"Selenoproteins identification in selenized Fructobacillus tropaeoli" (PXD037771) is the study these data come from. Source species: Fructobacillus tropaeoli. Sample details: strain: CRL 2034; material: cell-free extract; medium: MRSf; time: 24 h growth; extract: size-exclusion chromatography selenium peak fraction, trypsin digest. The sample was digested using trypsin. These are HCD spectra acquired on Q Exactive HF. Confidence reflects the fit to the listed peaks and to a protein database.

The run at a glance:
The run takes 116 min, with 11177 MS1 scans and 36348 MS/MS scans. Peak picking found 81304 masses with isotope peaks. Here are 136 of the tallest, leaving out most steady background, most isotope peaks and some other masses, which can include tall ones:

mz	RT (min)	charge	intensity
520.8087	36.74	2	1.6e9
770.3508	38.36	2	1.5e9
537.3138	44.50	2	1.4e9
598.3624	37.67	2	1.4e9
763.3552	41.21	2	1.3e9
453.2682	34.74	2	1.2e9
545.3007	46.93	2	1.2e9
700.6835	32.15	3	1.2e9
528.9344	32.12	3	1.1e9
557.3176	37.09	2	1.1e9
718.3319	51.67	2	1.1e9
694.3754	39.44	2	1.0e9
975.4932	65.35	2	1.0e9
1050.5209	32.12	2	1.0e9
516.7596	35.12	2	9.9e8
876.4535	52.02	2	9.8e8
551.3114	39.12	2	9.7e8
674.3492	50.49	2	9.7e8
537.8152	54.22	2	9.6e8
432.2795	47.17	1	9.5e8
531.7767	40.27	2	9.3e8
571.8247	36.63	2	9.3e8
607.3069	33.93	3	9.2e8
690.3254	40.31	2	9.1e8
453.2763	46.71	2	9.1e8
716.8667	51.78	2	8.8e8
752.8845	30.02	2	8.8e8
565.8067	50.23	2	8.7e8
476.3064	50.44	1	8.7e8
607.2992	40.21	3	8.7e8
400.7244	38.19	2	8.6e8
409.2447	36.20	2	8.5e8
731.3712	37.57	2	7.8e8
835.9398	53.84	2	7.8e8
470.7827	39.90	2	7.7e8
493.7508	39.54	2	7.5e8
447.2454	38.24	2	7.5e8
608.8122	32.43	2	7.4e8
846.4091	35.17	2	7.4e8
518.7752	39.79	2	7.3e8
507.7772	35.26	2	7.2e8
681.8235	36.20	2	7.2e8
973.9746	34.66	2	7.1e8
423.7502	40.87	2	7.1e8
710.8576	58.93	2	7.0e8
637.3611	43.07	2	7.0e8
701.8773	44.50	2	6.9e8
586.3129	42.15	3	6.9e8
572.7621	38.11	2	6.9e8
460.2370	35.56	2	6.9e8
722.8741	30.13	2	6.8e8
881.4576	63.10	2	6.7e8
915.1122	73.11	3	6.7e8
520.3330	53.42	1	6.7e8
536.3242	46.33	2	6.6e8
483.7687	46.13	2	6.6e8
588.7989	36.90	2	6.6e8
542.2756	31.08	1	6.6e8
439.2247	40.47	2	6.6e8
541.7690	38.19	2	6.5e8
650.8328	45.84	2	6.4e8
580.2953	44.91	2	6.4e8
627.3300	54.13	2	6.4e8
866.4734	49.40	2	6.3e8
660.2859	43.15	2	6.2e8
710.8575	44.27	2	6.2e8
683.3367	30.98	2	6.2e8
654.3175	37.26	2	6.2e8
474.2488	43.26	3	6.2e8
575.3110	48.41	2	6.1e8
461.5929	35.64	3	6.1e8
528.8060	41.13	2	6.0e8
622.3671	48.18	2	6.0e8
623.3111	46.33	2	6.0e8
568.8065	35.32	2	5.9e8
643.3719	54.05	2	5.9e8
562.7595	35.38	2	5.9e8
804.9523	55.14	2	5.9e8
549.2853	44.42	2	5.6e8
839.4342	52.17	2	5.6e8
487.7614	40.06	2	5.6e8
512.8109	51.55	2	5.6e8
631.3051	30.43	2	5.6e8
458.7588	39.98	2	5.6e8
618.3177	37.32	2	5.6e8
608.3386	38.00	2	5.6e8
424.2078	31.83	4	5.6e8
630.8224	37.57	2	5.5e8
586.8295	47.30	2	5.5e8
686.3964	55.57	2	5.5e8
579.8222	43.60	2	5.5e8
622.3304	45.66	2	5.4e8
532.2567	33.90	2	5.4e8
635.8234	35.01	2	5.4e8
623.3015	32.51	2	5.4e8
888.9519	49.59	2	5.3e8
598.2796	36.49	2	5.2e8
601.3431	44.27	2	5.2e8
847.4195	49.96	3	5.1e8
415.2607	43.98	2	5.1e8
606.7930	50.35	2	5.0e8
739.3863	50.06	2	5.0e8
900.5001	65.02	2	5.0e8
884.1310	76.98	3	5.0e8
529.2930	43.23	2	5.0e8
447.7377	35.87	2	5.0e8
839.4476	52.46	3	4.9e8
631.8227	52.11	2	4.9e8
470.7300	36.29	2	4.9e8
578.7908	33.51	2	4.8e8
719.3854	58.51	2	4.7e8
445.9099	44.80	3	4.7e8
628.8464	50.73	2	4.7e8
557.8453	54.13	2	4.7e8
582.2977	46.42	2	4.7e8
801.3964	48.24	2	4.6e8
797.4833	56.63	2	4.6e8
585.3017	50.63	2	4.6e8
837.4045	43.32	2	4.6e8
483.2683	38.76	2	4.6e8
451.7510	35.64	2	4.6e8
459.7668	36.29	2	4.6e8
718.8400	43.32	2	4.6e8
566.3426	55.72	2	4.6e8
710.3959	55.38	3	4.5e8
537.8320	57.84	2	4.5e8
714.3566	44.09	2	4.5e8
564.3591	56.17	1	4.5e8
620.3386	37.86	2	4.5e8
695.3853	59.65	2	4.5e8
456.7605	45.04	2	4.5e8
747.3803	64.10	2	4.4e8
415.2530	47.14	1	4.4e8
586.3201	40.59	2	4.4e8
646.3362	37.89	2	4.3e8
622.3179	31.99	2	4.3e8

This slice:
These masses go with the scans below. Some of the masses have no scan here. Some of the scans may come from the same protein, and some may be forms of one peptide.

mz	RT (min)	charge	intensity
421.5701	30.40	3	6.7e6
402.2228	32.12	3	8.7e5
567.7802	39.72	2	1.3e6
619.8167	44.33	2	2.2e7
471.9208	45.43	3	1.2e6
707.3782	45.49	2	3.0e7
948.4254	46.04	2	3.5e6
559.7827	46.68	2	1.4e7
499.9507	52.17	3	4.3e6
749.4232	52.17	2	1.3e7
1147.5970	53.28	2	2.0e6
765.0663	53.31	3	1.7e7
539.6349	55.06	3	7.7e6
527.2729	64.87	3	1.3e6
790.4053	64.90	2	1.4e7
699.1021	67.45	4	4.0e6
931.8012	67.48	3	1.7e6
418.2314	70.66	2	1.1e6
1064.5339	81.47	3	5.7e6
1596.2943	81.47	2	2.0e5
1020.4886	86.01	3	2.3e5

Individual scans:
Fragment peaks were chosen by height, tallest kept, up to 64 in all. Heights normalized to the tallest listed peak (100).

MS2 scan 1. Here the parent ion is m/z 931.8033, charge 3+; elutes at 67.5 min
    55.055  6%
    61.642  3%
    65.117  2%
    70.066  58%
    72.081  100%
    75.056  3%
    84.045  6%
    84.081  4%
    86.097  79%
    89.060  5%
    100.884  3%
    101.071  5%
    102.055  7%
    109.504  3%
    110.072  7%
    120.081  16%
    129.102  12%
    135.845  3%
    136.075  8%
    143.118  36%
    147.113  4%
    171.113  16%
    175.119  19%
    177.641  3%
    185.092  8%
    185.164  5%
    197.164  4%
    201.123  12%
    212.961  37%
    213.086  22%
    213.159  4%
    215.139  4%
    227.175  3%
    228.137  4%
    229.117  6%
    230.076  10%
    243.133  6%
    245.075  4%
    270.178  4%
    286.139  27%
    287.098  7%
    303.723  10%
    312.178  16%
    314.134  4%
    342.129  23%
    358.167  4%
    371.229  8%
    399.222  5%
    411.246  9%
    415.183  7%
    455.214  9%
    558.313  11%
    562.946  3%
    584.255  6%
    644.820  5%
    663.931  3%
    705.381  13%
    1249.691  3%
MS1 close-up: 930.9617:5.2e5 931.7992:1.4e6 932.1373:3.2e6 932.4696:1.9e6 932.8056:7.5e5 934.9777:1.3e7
Likeliest peptide: GIDIEGVSHVINDGVPDELEFFVHR
Probability correct: 0.90
Source protein: DEAD-box ATP-dependent RNA helicase CshB (cshB, A0A3F3H6S0)
Interpreted peaks: 70.07 = immonium P, 72.08 = immonium V, 84.05 = immonium E-H2O, 86.10 = immonium L/I, 102.06 = immonium E, 110.07 = immonium H, 120.08 = immonium F, 143.12 = a2, 171.11 = b2, 175.12 = y1, 185.09 = internal-PD-CO, 185.16 = internal-VI-CO, 201.12 = internal-ID-CO, 213.09 = internal-PD, 213.16 = internal-VI, 215.14 = internal-IE-CO, 229.12 = internal-ID, 230.08 = internal-ND, 243.13 = internal-IE, 245.08 = internal-DE, 286.14 = b3, 287.10 = internal-NDG, 312.18 = y2, 342.13 = internal-PDE, 371.23 = a4, 399.22 = b4, 411.25 = y3, 415.18 = internal-DIEG, 455.21 = internal-PDEL, 558.31 = y4, 584.26 = internal-PDELE, 644.82 = y10^2+, 705.38 = y5

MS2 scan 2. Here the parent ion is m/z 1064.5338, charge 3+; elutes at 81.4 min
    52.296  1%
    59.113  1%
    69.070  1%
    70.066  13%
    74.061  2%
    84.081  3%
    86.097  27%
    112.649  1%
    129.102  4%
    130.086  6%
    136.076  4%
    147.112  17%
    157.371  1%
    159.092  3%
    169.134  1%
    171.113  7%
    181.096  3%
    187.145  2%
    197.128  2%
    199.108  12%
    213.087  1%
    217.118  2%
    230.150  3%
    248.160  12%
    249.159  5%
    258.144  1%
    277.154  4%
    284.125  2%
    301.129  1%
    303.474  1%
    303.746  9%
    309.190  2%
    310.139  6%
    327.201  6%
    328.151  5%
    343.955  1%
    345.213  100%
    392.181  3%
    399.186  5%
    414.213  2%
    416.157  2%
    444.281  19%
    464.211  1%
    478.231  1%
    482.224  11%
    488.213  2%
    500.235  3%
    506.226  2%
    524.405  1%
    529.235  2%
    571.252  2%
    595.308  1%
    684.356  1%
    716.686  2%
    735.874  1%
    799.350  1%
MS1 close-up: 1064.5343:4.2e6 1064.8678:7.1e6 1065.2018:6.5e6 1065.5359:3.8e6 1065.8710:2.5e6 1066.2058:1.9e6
Likeliest peptide: YLDNPDFQTIPTEATIADTIDNWLVPTK
Probability correct: 0.90
Source protein: DEAD-box ATP-dependent RNA helicase CshB (cshB, A0A3F3H6S0)
Interpreted peaks: 70.07 = immonium P, 74.06 = y1^2+, 84.08 = immonium K-NH3, 86.10 = immonium L/I, 129.10 = y1-H2O, 130.09 = y1-NH3, 136.08 = immonium Y, 147.11 = y1, 159.09 = immonium W, 169.13 = internal-VP-CO, 171.11 = internal-PT-CO, 181.10 = internal-PT-H2O, 197.13 = internal-VP, 199.11 = internal-PT, 213.09 = internal-PD, 230.15 = y2-H2O, 248.16 = y2, 249.16 = a2, 277.15 = b2, 301.13 = internal-NW, 310.14 = internal-PTE-H2O, 327.20 = y3-H2O, 328.15 = internal-PTE, 345.21 = y3, 392.18 = b3, 399.19 = internal-PTEA, 414.21 = internal-NWL, 416.16 = internal-DNW, 444.28 = y4, 478.23 = a4, 488.21 = b4-H2O, 500.24 = internal-PTEAT, 506.23 = b4

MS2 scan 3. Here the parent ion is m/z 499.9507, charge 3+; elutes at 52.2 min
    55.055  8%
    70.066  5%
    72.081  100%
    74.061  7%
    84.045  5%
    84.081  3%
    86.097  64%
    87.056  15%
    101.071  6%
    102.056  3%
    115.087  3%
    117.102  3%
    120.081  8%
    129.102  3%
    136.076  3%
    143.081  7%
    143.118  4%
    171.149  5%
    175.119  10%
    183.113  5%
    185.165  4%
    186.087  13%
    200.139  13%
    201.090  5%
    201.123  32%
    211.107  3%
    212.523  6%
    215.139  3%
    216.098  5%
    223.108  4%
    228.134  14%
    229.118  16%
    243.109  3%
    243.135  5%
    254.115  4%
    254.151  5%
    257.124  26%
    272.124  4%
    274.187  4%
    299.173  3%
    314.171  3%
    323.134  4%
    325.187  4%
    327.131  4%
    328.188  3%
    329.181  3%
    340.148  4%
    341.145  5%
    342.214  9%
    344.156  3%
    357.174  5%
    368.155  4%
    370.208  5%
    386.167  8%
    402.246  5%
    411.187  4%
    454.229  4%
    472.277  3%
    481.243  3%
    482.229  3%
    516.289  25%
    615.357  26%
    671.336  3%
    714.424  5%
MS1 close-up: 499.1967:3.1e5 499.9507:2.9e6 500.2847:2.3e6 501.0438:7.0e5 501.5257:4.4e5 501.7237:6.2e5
Likeliest peptide: DLVQSGALVVNQVR
Probability correct: 0.99
Source protein: DEAD-box ATP-dependent RNA helicase CshB (cshB, A0A3F3H6S0)
Interpreted peaks: 72.08 = immonium V, 84.05 = immonium Q-NH3, 86.10 = immonium L/I, 87.06 = immonium N, 101.07 = immonium Q, 175.12 = y1, 200.14 = internal-VQ-CO, 201.12 = a2, 211.11 = b2-H2O, 216.10 = internal-QS, 228.13 = internal-VQ, 229.12 = b2, 243.11 = internal-NQ, 274.19 = y2, 328.19 = b3, 329.18 = internal-SGAL, 344.16 = internal-QSGA, 402.25 = y3, 516.29 = y4, 615.36 = y5, 671.34 = b7, 714.42 = y6

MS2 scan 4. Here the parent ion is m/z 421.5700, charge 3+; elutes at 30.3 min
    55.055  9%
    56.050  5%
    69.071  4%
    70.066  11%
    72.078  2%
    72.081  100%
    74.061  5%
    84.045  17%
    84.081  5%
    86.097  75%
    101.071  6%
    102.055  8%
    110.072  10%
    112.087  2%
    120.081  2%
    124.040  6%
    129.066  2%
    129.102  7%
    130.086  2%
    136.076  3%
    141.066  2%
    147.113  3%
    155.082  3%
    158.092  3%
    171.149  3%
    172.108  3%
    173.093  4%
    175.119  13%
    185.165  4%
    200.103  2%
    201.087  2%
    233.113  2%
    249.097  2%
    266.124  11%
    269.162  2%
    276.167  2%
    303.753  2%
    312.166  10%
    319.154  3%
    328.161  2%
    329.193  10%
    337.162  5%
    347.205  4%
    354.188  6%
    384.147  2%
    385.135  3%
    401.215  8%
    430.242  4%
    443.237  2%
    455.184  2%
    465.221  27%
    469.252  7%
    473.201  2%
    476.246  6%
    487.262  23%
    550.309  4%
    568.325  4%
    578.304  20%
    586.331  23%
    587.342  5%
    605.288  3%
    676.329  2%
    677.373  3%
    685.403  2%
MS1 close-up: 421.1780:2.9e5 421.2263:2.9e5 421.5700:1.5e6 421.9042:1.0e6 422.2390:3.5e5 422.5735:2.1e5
Likeliest peptide: HQAQIVVGTPGR
Probability correct: 0.99
Source protein: DEAD-box ATP-dependent RNA helicase CshB (cshB, A0A3F3H6S0)
Interpreted peaks: 70.07 = immonium P, 72.08 = immonium V, 74.06 = immonium T, 84.05 = immonium Q-NH3, 86.10 = immonium L/I, 101.07 = immonium Q, 110.07 = immonium H, 112.09 = immonium R-NH3, 155.08 = internal-PG, 158.09 = y1-NH3, 175.12 = y1, 233.11 = b4^2+, 249.10 = b2-NH3, 266.12 = b2, 312.17 = y3-NH3, 319.15 = b3-H2O, 328.16 = internal-QAQ, 329.19 = y3, 337.16 = b3, 430.24 = y4, 465.22 = b4, 469.25 = y5-H2O, 487.26 = y5, 550.31 = a5, 568.33 = y6-H2O, 578.30 = b5, 586.33 = y6, 677.37 = b6, 685.40 = y7
Likely interfering peptide: QASDAIAEEATR, 3+, precursor 421.21. Ions: 200.10 = b2, 276.17 = y2, 347.21 = y3, 473.20 = b5, 476.25 = y4, 605.29 = y5, 676.33 = y6

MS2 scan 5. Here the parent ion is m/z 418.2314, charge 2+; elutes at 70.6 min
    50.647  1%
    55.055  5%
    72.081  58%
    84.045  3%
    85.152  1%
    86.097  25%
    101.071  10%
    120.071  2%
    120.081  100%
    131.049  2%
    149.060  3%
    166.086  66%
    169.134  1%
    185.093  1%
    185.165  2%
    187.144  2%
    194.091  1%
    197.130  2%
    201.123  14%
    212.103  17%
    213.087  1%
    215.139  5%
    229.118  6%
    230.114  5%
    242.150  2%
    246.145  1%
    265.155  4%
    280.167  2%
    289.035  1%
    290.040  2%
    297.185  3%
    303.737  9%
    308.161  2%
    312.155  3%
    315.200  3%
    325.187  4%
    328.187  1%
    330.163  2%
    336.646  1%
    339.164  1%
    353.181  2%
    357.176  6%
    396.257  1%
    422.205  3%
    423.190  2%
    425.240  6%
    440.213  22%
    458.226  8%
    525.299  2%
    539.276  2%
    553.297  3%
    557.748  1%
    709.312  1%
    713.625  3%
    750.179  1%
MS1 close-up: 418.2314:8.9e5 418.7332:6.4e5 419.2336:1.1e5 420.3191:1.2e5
Likeliest peptide: DLQTLVF
Probability correct: 0.95
Source protein: DEAD-box ATP-dependent RNA helicase CshB (cshB, A0A3F3H6S0)
Interpreted peaks: 72.08 = immonium V, 84.05 = immonium Q-NH3, 86.10 = immonium L/I, 101.07 = immonium Q, 120.08 = immonium F, 166.09 = y1, 187.14 = internal-TL-CO, 197.13 = internal-TL-H2O, 201.12 = a2, 212.10 = internal-QT-H2O, 215.14 = internal-TL, 229.12 = b2, 230.11 = internal-QT, 242.15 = internal-LQ, 265.16 = y2, 339.16 = b3-H2O, 357.18 = b3, 440.21 = b4-H2O, 458.23 = b4, 553.30 = b5-H2O

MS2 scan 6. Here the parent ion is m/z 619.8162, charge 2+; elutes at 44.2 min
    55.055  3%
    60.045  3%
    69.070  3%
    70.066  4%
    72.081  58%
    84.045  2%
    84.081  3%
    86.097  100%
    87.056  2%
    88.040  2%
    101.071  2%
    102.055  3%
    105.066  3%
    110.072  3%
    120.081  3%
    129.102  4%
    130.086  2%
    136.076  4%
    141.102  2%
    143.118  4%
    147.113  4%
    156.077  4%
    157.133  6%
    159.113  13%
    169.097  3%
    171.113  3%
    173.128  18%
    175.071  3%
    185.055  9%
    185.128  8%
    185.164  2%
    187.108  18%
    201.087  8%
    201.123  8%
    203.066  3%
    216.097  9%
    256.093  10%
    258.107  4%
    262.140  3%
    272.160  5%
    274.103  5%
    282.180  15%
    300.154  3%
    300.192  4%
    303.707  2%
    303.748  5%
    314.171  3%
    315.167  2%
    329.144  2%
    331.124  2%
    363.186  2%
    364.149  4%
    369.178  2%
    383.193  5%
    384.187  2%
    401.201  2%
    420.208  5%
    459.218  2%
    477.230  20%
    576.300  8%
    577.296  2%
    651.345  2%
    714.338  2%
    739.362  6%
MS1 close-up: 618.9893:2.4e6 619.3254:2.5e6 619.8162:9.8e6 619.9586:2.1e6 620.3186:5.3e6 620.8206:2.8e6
Likeliest peptide: VSIAEYVGGTDK
Probability correct: 0.99
Source protein: DEAD-box ATP-dependent RNA helicase CshB (cshB, A0A3F3H6S0)
Interpreted peaks: 60.05 = immonium S, 72.08 = immonium V, 84.05 = immonium E-H2O, 84.08 = immonium K-NH3, 86.10 = immonium L/I, 88.04 = immonium D, 102.06 = immonium E, 129.10 = y1-H2O, 130.09 = y1-NH3, 136.08 = immonium Y, 147.11 = y1, 157.13 = internal-IA-CO, 159.11 = a2, 169.10 = b2-H2O, 173.13 = internal-SI-CO, 185.13 = internal-IA, 187.11 = b2, 201.09 = internal-AE, 201.12 = internal-SI, 216.10 = internal-GGT, 256.09 = internal-GTD-H2O, 262.14 = y2, 272.16 = internal-SIA, 274.10 = internal-GTD, 282.18 = b3-H2O, 300.19 = b3, 314.17 = internal-IAE, 315.17 = internal-VGGT, 331.12 = internal-GGTD, 363.19 = y3, 364.15 = internal-AEY, 401.20 = internal-SIAE, 420.21 = y4, 459.22 = y5-H2O, 477.23 = y5, 576.30 = y6, 739.36 = y7

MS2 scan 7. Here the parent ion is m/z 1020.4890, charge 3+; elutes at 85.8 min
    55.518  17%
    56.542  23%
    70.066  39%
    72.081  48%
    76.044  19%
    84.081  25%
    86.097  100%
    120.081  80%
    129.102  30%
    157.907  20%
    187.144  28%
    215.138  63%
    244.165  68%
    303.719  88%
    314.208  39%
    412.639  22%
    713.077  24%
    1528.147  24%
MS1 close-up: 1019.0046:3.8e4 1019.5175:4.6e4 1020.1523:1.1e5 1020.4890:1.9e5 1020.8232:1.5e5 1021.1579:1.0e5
Likeliest peptide: TLVVDEADM[+15.9949]TLDMGFLNEVDFLAGAMPK with an M+1 precursor
Probability correct: 0.20
Other candidates: TLVVDEADMTLDM[+15.9949]GFLNEVDFLAGAMPK with an M+1 precursor (confidence 0.20); TLVVDEADMTLDMGFLNEVDFLAGAM[+15.9949]PK with an M+1 precursor (confidence 0.15)
Too few site-determining ions to place the modification firmly.
Source protein: DEAD-box ATP-dependent RNA helicase CshB (cshB, A0A3F3H6S0), if the peptide is right
Interpreted peaks for the first candidate: 70.07 = immonium P, 72.08 = immonium V, 84.08 = immonium K-NH3, 86.10 = immonium L/I, 120.08 = immonium F, 129.10 = y1-H2O, 187.14 = a2, 215.14 = b2, 244.17 = y2, 314.21 = b3

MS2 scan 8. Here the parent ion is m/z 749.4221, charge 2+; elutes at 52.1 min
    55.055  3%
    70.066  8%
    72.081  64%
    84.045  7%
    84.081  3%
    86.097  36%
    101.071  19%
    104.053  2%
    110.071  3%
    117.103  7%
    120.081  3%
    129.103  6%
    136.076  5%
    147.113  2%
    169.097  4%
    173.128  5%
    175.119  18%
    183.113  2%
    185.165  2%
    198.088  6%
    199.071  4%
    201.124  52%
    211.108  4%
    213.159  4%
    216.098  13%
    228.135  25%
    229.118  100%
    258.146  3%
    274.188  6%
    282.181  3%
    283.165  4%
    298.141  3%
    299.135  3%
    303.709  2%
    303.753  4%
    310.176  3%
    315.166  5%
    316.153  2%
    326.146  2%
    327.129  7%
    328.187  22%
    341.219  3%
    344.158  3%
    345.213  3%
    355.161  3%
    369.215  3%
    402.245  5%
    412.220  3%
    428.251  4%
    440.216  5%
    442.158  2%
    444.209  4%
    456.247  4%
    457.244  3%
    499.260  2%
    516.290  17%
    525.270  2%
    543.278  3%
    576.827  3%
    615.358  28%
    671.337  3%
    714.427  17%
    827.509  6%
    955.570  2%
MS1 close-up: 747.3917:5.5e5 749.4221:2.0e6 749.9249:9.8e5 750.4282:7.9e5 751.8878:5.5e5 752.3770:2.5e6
The same neutral mass as scan 3, at another charge and at about the same time. The peaks in common include scan 3's b3, b7, y1, y2, y3, y4, y5 and y6.
Likeliest peptide: DLVQSGALVVNQVR
Probability correct: 0.99
Source protein: DEAD-box ATP-dependent RNA helicase CshB (cshB, A0A3F3H6S0)
Interpreted peaks: 72.08 = immonium V, 84.05 = immonium Q-NH3, 86.10 = immonium L/I, 101.07 = immonium Q, 175.12 = y1, 185.17 = internal-LV-CO, 198.09 = internal-QS-H2O, 201.12 = a2, 211.11 = b2-H2O, 213.16 = internal-LV, 216.10 = internal-QS, 228.14 = internal-VQ, 229.12 = b2, 274.19 = y2, 310.18 = b3-H2O, 315.17 = internal-VQS, 328.19 = b3, 341.22 = internal-LVQ, 344.16 = internal-QSGA, 402.25 = y3, 428.25 = a4, 456.25 = b4, 499.26 = y4-NH3, 516.29 = y4, 525.27 = b5-H2O, 543.28 = b5, 576.83 = y11-H2O^2+, 615.36 = y5, 671.34 = b7, 714.43 = y6, 827.51 = y7, 955.57 = y9

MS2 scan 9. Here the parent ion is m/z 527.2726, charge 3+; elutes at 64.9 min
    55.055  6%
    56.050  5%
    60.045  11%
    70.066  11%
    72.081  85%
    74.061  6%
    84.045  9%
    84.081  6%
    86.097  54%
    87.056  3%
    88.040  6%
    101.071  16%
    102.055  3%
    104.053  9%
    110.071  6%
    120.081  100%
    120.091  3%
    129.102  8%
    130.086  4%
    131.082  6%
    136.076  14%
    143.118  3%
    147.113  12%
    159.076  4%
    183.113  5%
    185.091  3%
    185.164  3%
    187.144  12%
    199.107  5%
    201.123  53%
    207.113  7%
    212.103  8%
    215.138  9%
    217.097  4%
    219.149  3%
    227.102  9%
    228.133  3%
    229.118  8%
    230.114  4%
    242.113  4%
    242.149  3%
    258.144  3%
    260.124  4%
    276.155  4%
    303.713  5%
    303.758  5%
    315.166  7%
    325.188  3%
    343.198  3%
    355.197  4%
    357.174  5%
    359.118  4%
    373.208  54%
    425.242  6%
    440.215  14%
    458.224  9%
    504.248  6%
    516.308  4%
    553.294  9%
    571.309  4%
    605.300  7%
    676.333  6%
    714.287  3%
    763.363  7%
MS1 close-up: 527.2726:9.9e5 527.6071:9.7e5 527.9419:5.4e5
Compared with scan 5, the neutral mass is about 744.35 Da heavier. Shared peaks include scan 5's b2, b3 and b4.
Likeliest peptide: DLQTLVFSATMPEK
Probability correct: 0.99
Source protein: DEAD-box ATP-dependent RNA helicase CshB (cshB, A0A3F3H6S0)
Interpreted peaks: 60.05 = immonium S, 70.07 = immonium P, 72.08 = immonium V, 74.06 = y1^2+, 84.05 = immonium E-H2O, 84.08 = immonium K-NH3, 86.10 = immonium L/I, 88.04 = a1, 101.07 = immonium Q, 102.06 = immonium E, 104.05 = immonium M, 120.08 = immonium F, 129.10 = y1-H2O, 130.09 = y1-NH3, 131.08 = internal-SA-CO, 147.11 = y1, 159.08 = internal-SA, 187.14 = internal-TL-CO, 199.11 = internal-PE-CO, 201.12 = a2, 212.10 = internal-QT-H2O, 215.14 = internal-TL, 227.10 = internal-PE, 229.12 = b2, 230.11 = internal-QT, 242.11 = internal-SAT-H2O, 242.15 = internal-LQ, 258.14 = y2-H2O, 260.12 = internal-SAT, 276.16 = y2, 325.19 = internal-LQT-H2O, 343.20 = internal-LQT, 355.20 = y3-H2O, 357.17 = b3, 373.21 = y3, 440.22 = b4-H2O, 458.22 = b4, 504.25 = y4, 553.29 = b5-H2O, 571.31 = b5, 605.30 = y5, 676.33 = y6, 763.36 = y7

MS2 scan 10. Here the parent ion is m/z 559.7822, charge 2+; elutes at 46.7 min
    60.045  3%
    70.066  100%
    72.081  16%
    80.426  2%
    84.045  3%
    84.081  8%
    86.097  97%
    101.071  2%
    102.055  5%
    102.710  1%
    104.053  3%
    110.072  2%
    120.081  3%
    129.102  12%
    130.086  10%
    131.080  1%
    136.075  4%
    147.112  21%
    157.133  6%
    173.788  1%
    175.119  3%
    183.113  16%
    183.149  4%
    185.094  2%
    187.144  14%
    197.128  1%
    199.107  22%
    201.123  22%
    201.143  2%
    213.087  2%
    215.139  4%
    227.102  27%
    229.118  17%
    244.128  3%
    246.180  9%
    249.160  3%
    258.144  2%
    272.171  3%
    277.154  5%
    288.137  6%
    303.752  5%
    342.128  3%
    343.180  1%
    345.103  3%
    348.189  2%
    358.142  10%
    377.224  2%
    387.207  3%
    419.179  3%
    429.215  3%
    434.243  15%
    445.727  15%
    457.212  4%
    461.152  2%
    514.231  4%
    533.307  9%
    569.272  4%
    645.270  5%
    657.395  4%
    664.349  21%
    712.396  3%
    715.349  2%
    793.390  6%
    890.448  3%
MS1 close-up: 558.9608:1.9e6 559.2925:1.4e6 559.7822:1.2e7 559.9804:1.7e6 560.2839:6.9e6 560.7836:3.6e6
Likeliest peptide: LDPEMVGMVK
Probability correct: 0.99
Source protein: DEAD-box ATP-dependent RNA helicase CshB (cshB, A0A3F3H6S0)
Interpreted peaks: 70.07 = immonium P, 72.08 = immonium V, 84.05 = immonium E-H2O, 84.08 = immonium K-NH3, 86.10 = immonium L/I, 102.06 = immonium E, 104.05 = immonium M, 129.10 = y1-H2O, 130.09 = y1-NH3, 147.11 = y1, 199.11 = internal-PE-CO, 201.12 = a2, 213.09 = internal-DP, 227.10 = internal-PE, 229.12 = b2, 246.18 = y2, 288.14 = internal-MVG, 342.13 = internal-DPE, 358.14 = internal-PEM, 377.22 = y3, 387.21 = internal-VGMV, 419.18 = internal-MVGM, 434.24 = y4, 445.73 = y8^2+, 457.21 = internal-PEMV, 514.23 = internal-PEMVG, 533.31 = y5, 645.27 = internal-PEMVGM, 664.35 = y6, 793.39 = y7, 890.45 = y8

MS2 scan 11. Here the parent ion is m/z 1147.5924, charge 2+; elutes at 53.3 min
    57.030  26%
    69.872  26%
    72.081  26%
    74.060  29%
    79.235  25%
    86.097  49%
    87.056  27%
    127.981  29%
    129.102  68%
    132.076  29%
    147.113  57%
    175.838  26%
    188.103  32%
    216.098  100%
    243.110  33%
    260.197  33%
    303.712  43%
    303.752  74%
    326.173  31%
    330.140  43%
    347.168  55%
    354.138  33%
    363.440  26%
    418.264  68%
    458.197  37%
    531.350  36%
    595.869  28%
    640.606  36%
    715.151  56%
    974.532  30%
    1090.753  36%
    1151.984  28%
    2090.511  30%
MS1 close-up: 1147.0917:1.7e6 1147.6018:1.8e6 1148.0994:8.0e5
Likeliest peptide: NTNQQFGEYNLKPEVLSALK with an M+1 precursor
Probability correct: 0.70
Other candidates: NTNQQFGEYN[+0.9840]LKPEVLSALK (confidence 0.15)
Deamidation and a 13C precursor both add about 1 Da.
Source protein: DEAD-box ATP-dependent RNA helicase CshB (cshB, A0A3F3H6S0)
Interpreted peaks for the first candidate: 72.08 = immonium V, 74.06 = immonium T, 86.10 = immonium L/I, 87.06 = a1, 129.10 = y1-H2O, 147.11 = y1, 188.10 = a2, 216.10 = b2, 260.20 = y2, 326.17 = internal-PEV, 330.14 = b3, 418.26 = y4, 458.20 = b4, 531.35 = y5

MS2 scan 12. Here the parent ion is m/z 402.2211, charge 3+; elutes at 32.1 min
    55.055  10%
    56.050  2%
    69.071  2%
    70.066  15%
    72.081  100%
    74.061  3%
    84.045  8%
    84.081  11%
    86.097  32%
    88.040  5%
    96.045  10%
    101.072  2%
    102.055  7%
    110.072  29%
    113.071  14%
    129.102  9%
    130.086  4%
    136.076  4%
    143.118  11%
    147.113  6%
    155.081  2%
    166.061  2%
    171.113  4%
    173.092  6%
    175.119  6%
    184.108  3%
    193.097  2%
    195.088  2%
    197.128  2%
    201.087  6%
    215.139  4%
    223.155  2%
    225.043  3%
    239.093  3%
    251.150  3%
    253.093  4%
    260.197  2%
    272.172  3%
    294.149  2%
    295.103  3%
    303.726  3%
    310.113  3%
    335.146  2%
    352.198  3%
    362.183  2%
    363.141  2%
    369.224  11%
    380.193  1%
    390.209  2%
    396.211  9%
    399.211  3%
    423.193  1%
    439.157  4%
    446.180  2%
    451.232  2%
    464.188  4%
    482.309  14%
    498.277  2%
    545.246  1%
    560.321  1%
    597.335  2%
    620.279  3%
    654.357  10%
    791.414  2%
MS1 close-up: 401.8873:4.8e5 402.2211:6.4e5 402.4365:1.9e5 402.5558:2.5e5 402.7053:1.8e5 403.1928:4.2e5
Likeliest peptide: VAEIHGDIPPR with an M+1 precursor
Probability correct: 0.99
Source protein: DEAD-box ATP-dependent RNA helicase CshB (cshB, A0A3F3H6S0)
Interpreted peaks: 70.07 = immonium P, 72.08 = immonium V, 84.05 = immonium E-H2O, 86.10 = immonium L/I, 88.04 = immonium D, 102.06 = immonium E, 110.07 = immonium H, 143.12 = a2, 171.11 = b2, 173.09 = internal-AE-CO, 175.12 = y1, 195.09 = internal-HG, 201.09 = internal-AE, 223.16 = internal-IH-CO, 251.15 = internal-IH, 272.17 = y2, 310.11 = internal-HGD, 352.20 = y3-NH3, 362.18 = internal-EIH-H2O, 369.22 = y3, 380.19 = internal-EIH, 396.21 = y7^2+, 451.23 = internal-AEIH, 482.31 = y4, 597.34 = y5, 654.36 = y6, 791.41 = y7

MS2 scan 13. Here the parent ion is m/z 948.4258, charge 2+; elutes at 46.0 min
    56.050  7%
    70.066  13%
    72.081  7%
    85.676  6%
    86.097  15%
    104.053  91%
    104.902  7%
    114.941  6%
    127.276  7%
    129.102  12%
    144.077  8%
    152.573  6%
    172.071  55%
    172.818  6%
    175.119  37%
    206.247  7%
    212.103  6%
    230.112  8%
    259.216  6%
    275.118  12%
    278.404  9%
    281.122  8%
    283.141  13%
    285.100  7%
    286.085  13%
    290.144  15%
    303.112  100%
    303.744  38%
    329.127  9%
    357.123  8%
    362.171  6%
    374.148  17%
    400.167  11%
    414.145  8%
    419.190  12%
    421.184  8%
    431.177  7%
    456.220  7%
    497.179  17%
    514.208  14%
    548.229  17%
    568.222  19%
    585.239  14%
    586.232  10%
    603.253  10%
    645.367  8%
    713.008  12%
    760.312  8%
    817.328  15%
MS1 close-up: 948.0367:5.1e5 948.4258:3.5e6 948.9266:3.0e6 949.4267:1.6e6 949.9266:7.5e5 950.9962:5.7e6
Likeliest peptide: NGMAGTAVTLYGPDEEDR
Probability correct: 0.99
Source protein: DEAD-box ATP-dependent RNA helicase CshB (cshB, A0A3F3H6S0)
Interpreted peaks: 70.07 = immonium P, 72.08 = immonium V, 86.10 = immonium L/I, 104.05 = immonium M, 144.08 = a2, 172.07 = b2, 175.12 = y1, 212.10 = internal-AGT-H2O, 230.11 = internal-AGT, 275.12 = a3, 285.10 = b3-H2O, 286.09 = b3-NH3, 290.14 = y2, 303.11 = b3, 357.12 = b4-NH3, 374.15 = b4, 414.15 = b5-NH3, 419.19 = y3, 514.21 = b6-H2O, 548.23 = y4, 585.24 = b7-H2O, 586.23 = b7-NH3, 603.25 = b7, 760.31 = y6, 817.33 = y7

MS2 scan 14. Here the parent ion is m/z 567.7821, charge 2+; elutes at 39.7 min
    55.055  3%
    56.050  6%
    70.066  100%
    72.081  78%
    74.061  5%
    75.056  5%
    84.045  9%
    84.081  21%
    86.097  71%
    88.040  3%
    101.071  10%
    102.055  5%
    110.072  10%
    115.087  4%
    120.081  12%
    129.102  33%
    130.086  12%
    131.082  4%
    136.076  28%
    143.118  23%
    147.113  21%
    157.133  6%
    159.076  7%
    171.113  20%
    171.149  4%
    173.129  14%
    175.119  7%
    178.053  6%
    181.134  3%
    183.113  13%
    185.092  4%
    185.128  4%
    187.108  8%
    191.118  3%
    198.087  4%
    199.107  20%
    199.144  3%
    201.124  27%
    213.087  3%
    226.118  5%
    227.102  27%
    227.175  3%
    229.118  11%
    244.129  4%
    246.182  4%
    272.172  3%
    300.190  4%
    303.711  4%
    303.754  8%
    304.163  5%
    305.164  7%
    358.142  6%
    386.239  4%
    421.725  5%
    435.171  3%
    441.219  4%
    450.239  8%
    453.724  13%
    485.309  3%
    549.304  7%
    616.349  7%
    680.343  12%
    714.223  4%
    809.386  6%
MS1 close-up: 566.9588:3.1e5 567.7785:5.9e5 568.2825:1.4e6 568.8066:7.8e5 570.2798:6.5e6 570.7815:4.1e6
Compared with scan 10, this peptide measures about 16.00 Da heavier. Shared peaks include that scan's b2, y1 and y2. Moved by the same mass, divided by the ion's charge: scan 10's y4 to 450.24, y5 to 549.30, y6 to 680.34, y7 to 809.39, y8^2+ to 453.72.
Likeliest peptide: LDPEMVGM[+15.9949]VK
Probability correct: 0.99
Source protein: DEAD-box ATP-dependent RNA helicase CshB (cshB, A0A3F3H6S0)
Interpreted peaks: 70.07 = immonium P, 72.08 = immonium V, 84.05 = immonium E-H2O, 84.08 = immonium K-NH3, 86.10 = immonium L/I, 88.04 = immonium D, 102.06 = immonium E, 129.10 = y1-H2O, 130.09 = y1-NH3, 147.11 = y1, 185.09 = internal-DP-CO, 199.11 = internal-PE-CO, 201.12 = a2, 213.09 = internal-DP, 227.10 = internal-PE, 229.12 = b2, 246.18 = y2, 358.14 = internal-PEM, 386.24 = y4-CH4SO, 421.73 = y8-CH4SO^2+, 435.17 = internal-MVGM[+15.9949], 450.24 = y4, 453.72 = y8^2+, 485.31 = y5-CH4SO, 549.30 = y5, 616.35 = y6-CH4SO, 680.34 = y6, 809.39 = y7

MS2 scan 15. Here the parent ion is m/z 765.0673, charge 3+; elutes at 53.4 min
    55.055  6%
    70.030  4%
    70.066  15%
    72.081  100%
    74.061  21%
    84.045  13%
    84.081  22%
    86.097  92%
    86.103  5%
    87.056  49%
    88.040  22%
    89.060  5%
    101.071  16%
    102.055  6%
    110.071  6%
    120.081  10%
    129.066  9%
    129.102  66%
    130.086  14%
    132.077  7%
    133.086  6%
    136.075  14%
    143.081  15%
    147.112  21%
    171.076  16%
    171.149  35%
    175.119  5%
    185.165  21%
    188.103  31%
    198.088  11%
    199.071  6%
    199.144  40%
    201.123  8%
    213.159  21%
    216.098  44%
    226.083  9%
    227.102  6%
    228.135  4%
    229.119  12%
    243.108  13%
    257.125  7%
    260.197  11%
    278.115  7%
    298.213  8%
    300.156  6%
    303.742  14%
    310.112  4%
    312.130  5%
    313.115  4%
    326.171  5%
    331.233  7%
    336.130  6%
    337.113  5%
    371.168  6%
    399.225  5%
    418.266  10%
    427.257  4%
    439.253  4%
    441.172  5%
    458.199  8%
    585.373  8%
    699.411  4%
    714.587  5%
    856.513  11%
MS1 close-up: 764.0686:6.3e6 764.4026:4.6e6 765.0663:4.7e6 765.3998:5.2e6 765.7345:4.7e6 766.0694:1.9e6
Likeliest peptide: NTNQQFGEYNLKPEVLSALK
Probability correct: 0.90
Source protein: DEAD-box ATP-dependent RNA helicase CshB (cshB, A0A3F3H6S0)
Interpreted peaks: 70.07 = immonium P, 72.08 = immonium V, 74.06 = y1^2+, 84.05 = immonium E-H2O, 84.08 = immonium K-NH3, 86.10 = immonium L/I, 87.06 = a1, 101.07 = immonium Q, 102.06 = immonium E, 120.08 = immonium F, 129.10 = y1-H2O, 130.09 = y1-NH3, 136.08 = immonium Y, 147.11 = y1, 185.17 = internal-VL-CO, 188.10 = a2, 198.09 = b2-H2O, 199.07 = b2-NH3, 201.12 = y4-NH3^2+, 213.16 = internal-VL, 216.10 = b2, 227.10 = internal-PE, 228.14 = internal-NL, 229.12 = internal-EV, 243.11 = internal-NQ, 257.13 = internal-QQ, 260.20 = y2, 278.12 = internal-YN, 312.13 = b3-H2O, 313.12 = b3-NH3, 326.17 = internal-PEV, 331.23 = y3, 371.17 = internal-NQQ, 418.27 = y4, 439.25 = internal-PEVL, 441.17 = b4-NH3, 458.20 = b4, 856.51 = y8
Likely interfering peptide: VVVEAGQFNPSLLR, 2+, precursor 764.93. Ions: 175.12 = y1, 199.14 = b2, 298.21 = b3, 427.26 = b4, 585.37 = y5, 699.41 = y6

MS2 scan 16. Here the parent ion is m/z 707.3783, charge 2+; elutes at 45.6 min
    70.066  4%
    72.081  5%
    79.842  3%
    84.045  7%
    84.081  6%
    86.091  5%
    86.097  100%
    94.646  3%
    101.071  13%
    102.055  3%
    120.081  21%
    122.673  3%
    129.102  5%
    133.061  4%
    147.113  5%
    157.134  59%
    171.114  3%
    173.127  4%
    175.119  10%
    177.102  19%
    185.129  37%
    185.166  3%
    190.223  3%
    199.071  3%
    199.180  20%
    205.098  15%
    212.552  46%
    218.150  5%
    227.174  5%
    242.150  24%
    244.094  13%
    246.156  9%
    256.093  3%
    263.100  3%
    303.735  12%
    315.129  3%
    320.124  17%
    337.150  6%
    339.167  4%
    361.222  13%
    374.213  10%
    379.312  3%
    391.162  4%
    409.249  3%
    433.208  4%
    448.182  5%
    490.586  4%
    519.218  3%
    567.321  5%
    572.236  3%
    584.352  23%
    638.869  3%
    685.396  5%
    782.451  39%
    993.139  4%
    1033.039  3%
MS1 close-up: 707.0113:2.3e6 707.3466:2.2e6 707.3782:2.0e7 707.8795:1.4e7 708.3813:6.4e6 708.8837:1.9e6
Likeliest peptide: AIGFDQPTPIQAR
Probability correct: 0.99
Source protein: DEAD-box ATP-dependent RNA helicase CshB (cshB, A0A3F3H6S0)
Interpreted peaks: 70.07 = immonium P, 84.05 = immonium Q-NH3, 86.10 = immonium L/I, 101.07 = immonium Q, 120.08 = immonium F, 157.13 = a2, 171.11 = internal-IG, 175.12 = y1, 177.10 = internal-GF-CO, 185.13 = b2, 205.10 = internal-GF, 242.15 = b3, 244.09 = internal-DQ, 246.16 = y2, 263.10 = internal-FD, 320.12 = internal-GFD, 374.21 = y3, 391.16 = internal-FDQ, 433.21 = internal-IGFD, 448.18 = internal-GFDQ, 567.32 = y5-NH3, 584.35 = y5, 685.40 = y6, 782.45 = y7

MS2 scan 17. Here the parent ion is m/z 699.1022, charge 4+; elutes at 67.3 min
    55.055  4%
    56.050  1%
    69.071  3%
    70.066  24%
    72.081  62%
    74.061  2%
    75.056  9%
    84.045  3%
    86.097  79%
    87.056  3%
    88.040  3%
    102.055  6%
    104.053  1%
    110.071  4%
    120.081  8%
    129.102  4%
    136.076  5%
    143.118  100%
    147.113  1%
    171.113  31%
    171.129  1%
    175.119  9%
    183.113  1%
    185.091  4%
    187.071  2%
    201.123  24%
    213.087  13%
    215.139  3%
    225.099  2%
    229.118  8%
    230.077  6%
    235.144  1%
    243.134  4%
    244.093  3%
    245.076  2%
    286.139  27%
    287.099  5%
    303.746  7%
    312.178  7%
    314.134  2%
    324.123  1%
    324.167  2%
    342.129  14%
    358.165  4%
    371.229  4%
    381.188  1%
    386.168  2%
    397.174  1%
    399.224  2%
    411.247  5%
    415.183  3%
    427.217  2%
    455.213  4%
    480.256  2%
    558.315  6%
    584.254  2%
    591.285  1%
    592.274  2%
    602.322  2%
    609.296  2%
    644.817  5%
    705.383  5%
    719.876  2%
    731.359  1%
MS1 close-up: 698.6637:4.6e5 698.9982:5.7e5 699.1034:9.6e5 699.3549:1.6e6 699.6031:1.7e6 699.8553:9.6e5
The same neutral mass as scan 1, at another charge and at about the same time. The peaks in common include that scan's b3, b4, y1, y2, y3, y4, y5 and y10^2+.
Likeliest peptide: GIDIEGVSHVINDGVPDELEFFVHR
Probability correct: 0.90
Source protein: DEAD-box ATP-dependent RNA helicase CshB (cshB, A0A3F3H6S0)
Interpreted peaks: 70.07 = immonium P, 72.08 = immonium V, 84.05 = immonium E-H2O, 86.10 = immonium L/I, 87.06 = immonium N, 88.04 = immonium D, 102.06 = immonium E, 110.07 = immonium H, 120.08 = immonium F, 143.12 = a2, 171.11 = b2, 175.12 = y1, 185.09 = internal-PD-CO, 187.07 = internal-EG, 201.12 = internal-ID-CO, 213.09 = internal-PD, 215.14 = internal-IE-CO, 225.10 = internal-SH, 229.12 = internal-ID, 230.08 = internal-ND, 243.13 = internal-IE, 245.08 = internal-DE, 286.14 = b3, 287.10 = internal-NDG, 312.18 = y2, 324.17 = internal-VSH, 342.13 = internal-PDE, 371.23 = a4, 381.19 = internal-GVSH, 386.17 = internal-NDGV, 399.22 = b4, 411.25 = y3, 415.18 = internal-DIEG, 455.21 = internal-PDEL, 558.32 = y4, 584.25 = internal-PDELE, 644.82 = y10^2+, 705.38 = y5

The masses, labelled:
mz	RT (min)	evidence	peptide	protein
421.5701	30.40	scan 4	HQAQIVVGTPGR	cshB
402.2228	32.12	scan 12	VAEIHGDIPPR with an M+1 precursor	cshB
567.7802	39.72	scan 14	LDPEMVGM[+15.9949]VK	cshB
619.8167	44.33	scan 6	VSIAEYVGGTDK	cshB
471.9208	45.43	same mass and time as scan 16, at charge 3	AIGFDQPTPIQAR	cshB
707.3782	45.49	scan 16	AIGFDQPTPIQAR	cshB
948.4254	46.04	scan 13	NGMAGTAVTLYGPDEEDR	cshB
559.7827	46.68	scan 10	LDPEMVGMVK	cshB
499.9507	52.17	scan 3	DLVQSGALVVNQVR	cshB
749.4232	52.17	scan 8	DLVQSGALVVNQVR	cshB
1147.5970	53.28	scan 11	NTNQQFGEYNLKPEVLSALK with an M+1 precursor (uncertain)	cshB
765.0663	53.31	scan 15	NTNQQFGEYNLKPEVLSALK	cshB
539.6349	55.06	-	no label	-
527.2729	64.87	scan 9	DLQTLVFSATMPEK	cshB
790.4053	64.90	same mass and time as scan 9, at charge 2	DLQTLVFSATMPEK	cshB
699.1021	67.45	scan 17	GIDIEGVSHVINDGVPDELEFFVHR	cshB
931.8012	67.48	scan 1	GIDIEGVSHVINDGVPDELEFFVHR	cshB
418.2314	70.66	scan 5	DLQTLVF	cshB
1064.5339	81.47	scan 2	YLDNPDFQTIPTEATIADTIDNWLVPTK	cshB
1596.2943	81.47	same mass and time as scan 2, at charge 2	YLDNPDFQTIPTEATIADTIDNWLVPTK	cshB
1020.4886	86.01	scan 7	TLVVDEADM[+15.9949]TLDMGFLNEVDFLAGAMPK with an M+1 precursor (only a guess)	cshB, if the peptide is right

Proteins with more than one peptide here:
- Scans 1, 2, 3, 4, 5, 6, 8, 9, 10, 11, 12, 13, 14, 15, 16 and 17: 12 peptides of DEAD-box ATP-dependent RNA helicase CshB (cshB, A0A3F3H6S0). These scans cover residues 3-35, 106-117, 127-138, 141-154, 183-196, 204-231, 275-285, 311-335, 342-359 and 399-408 of its 452 residues. Scan 7 may belong here too.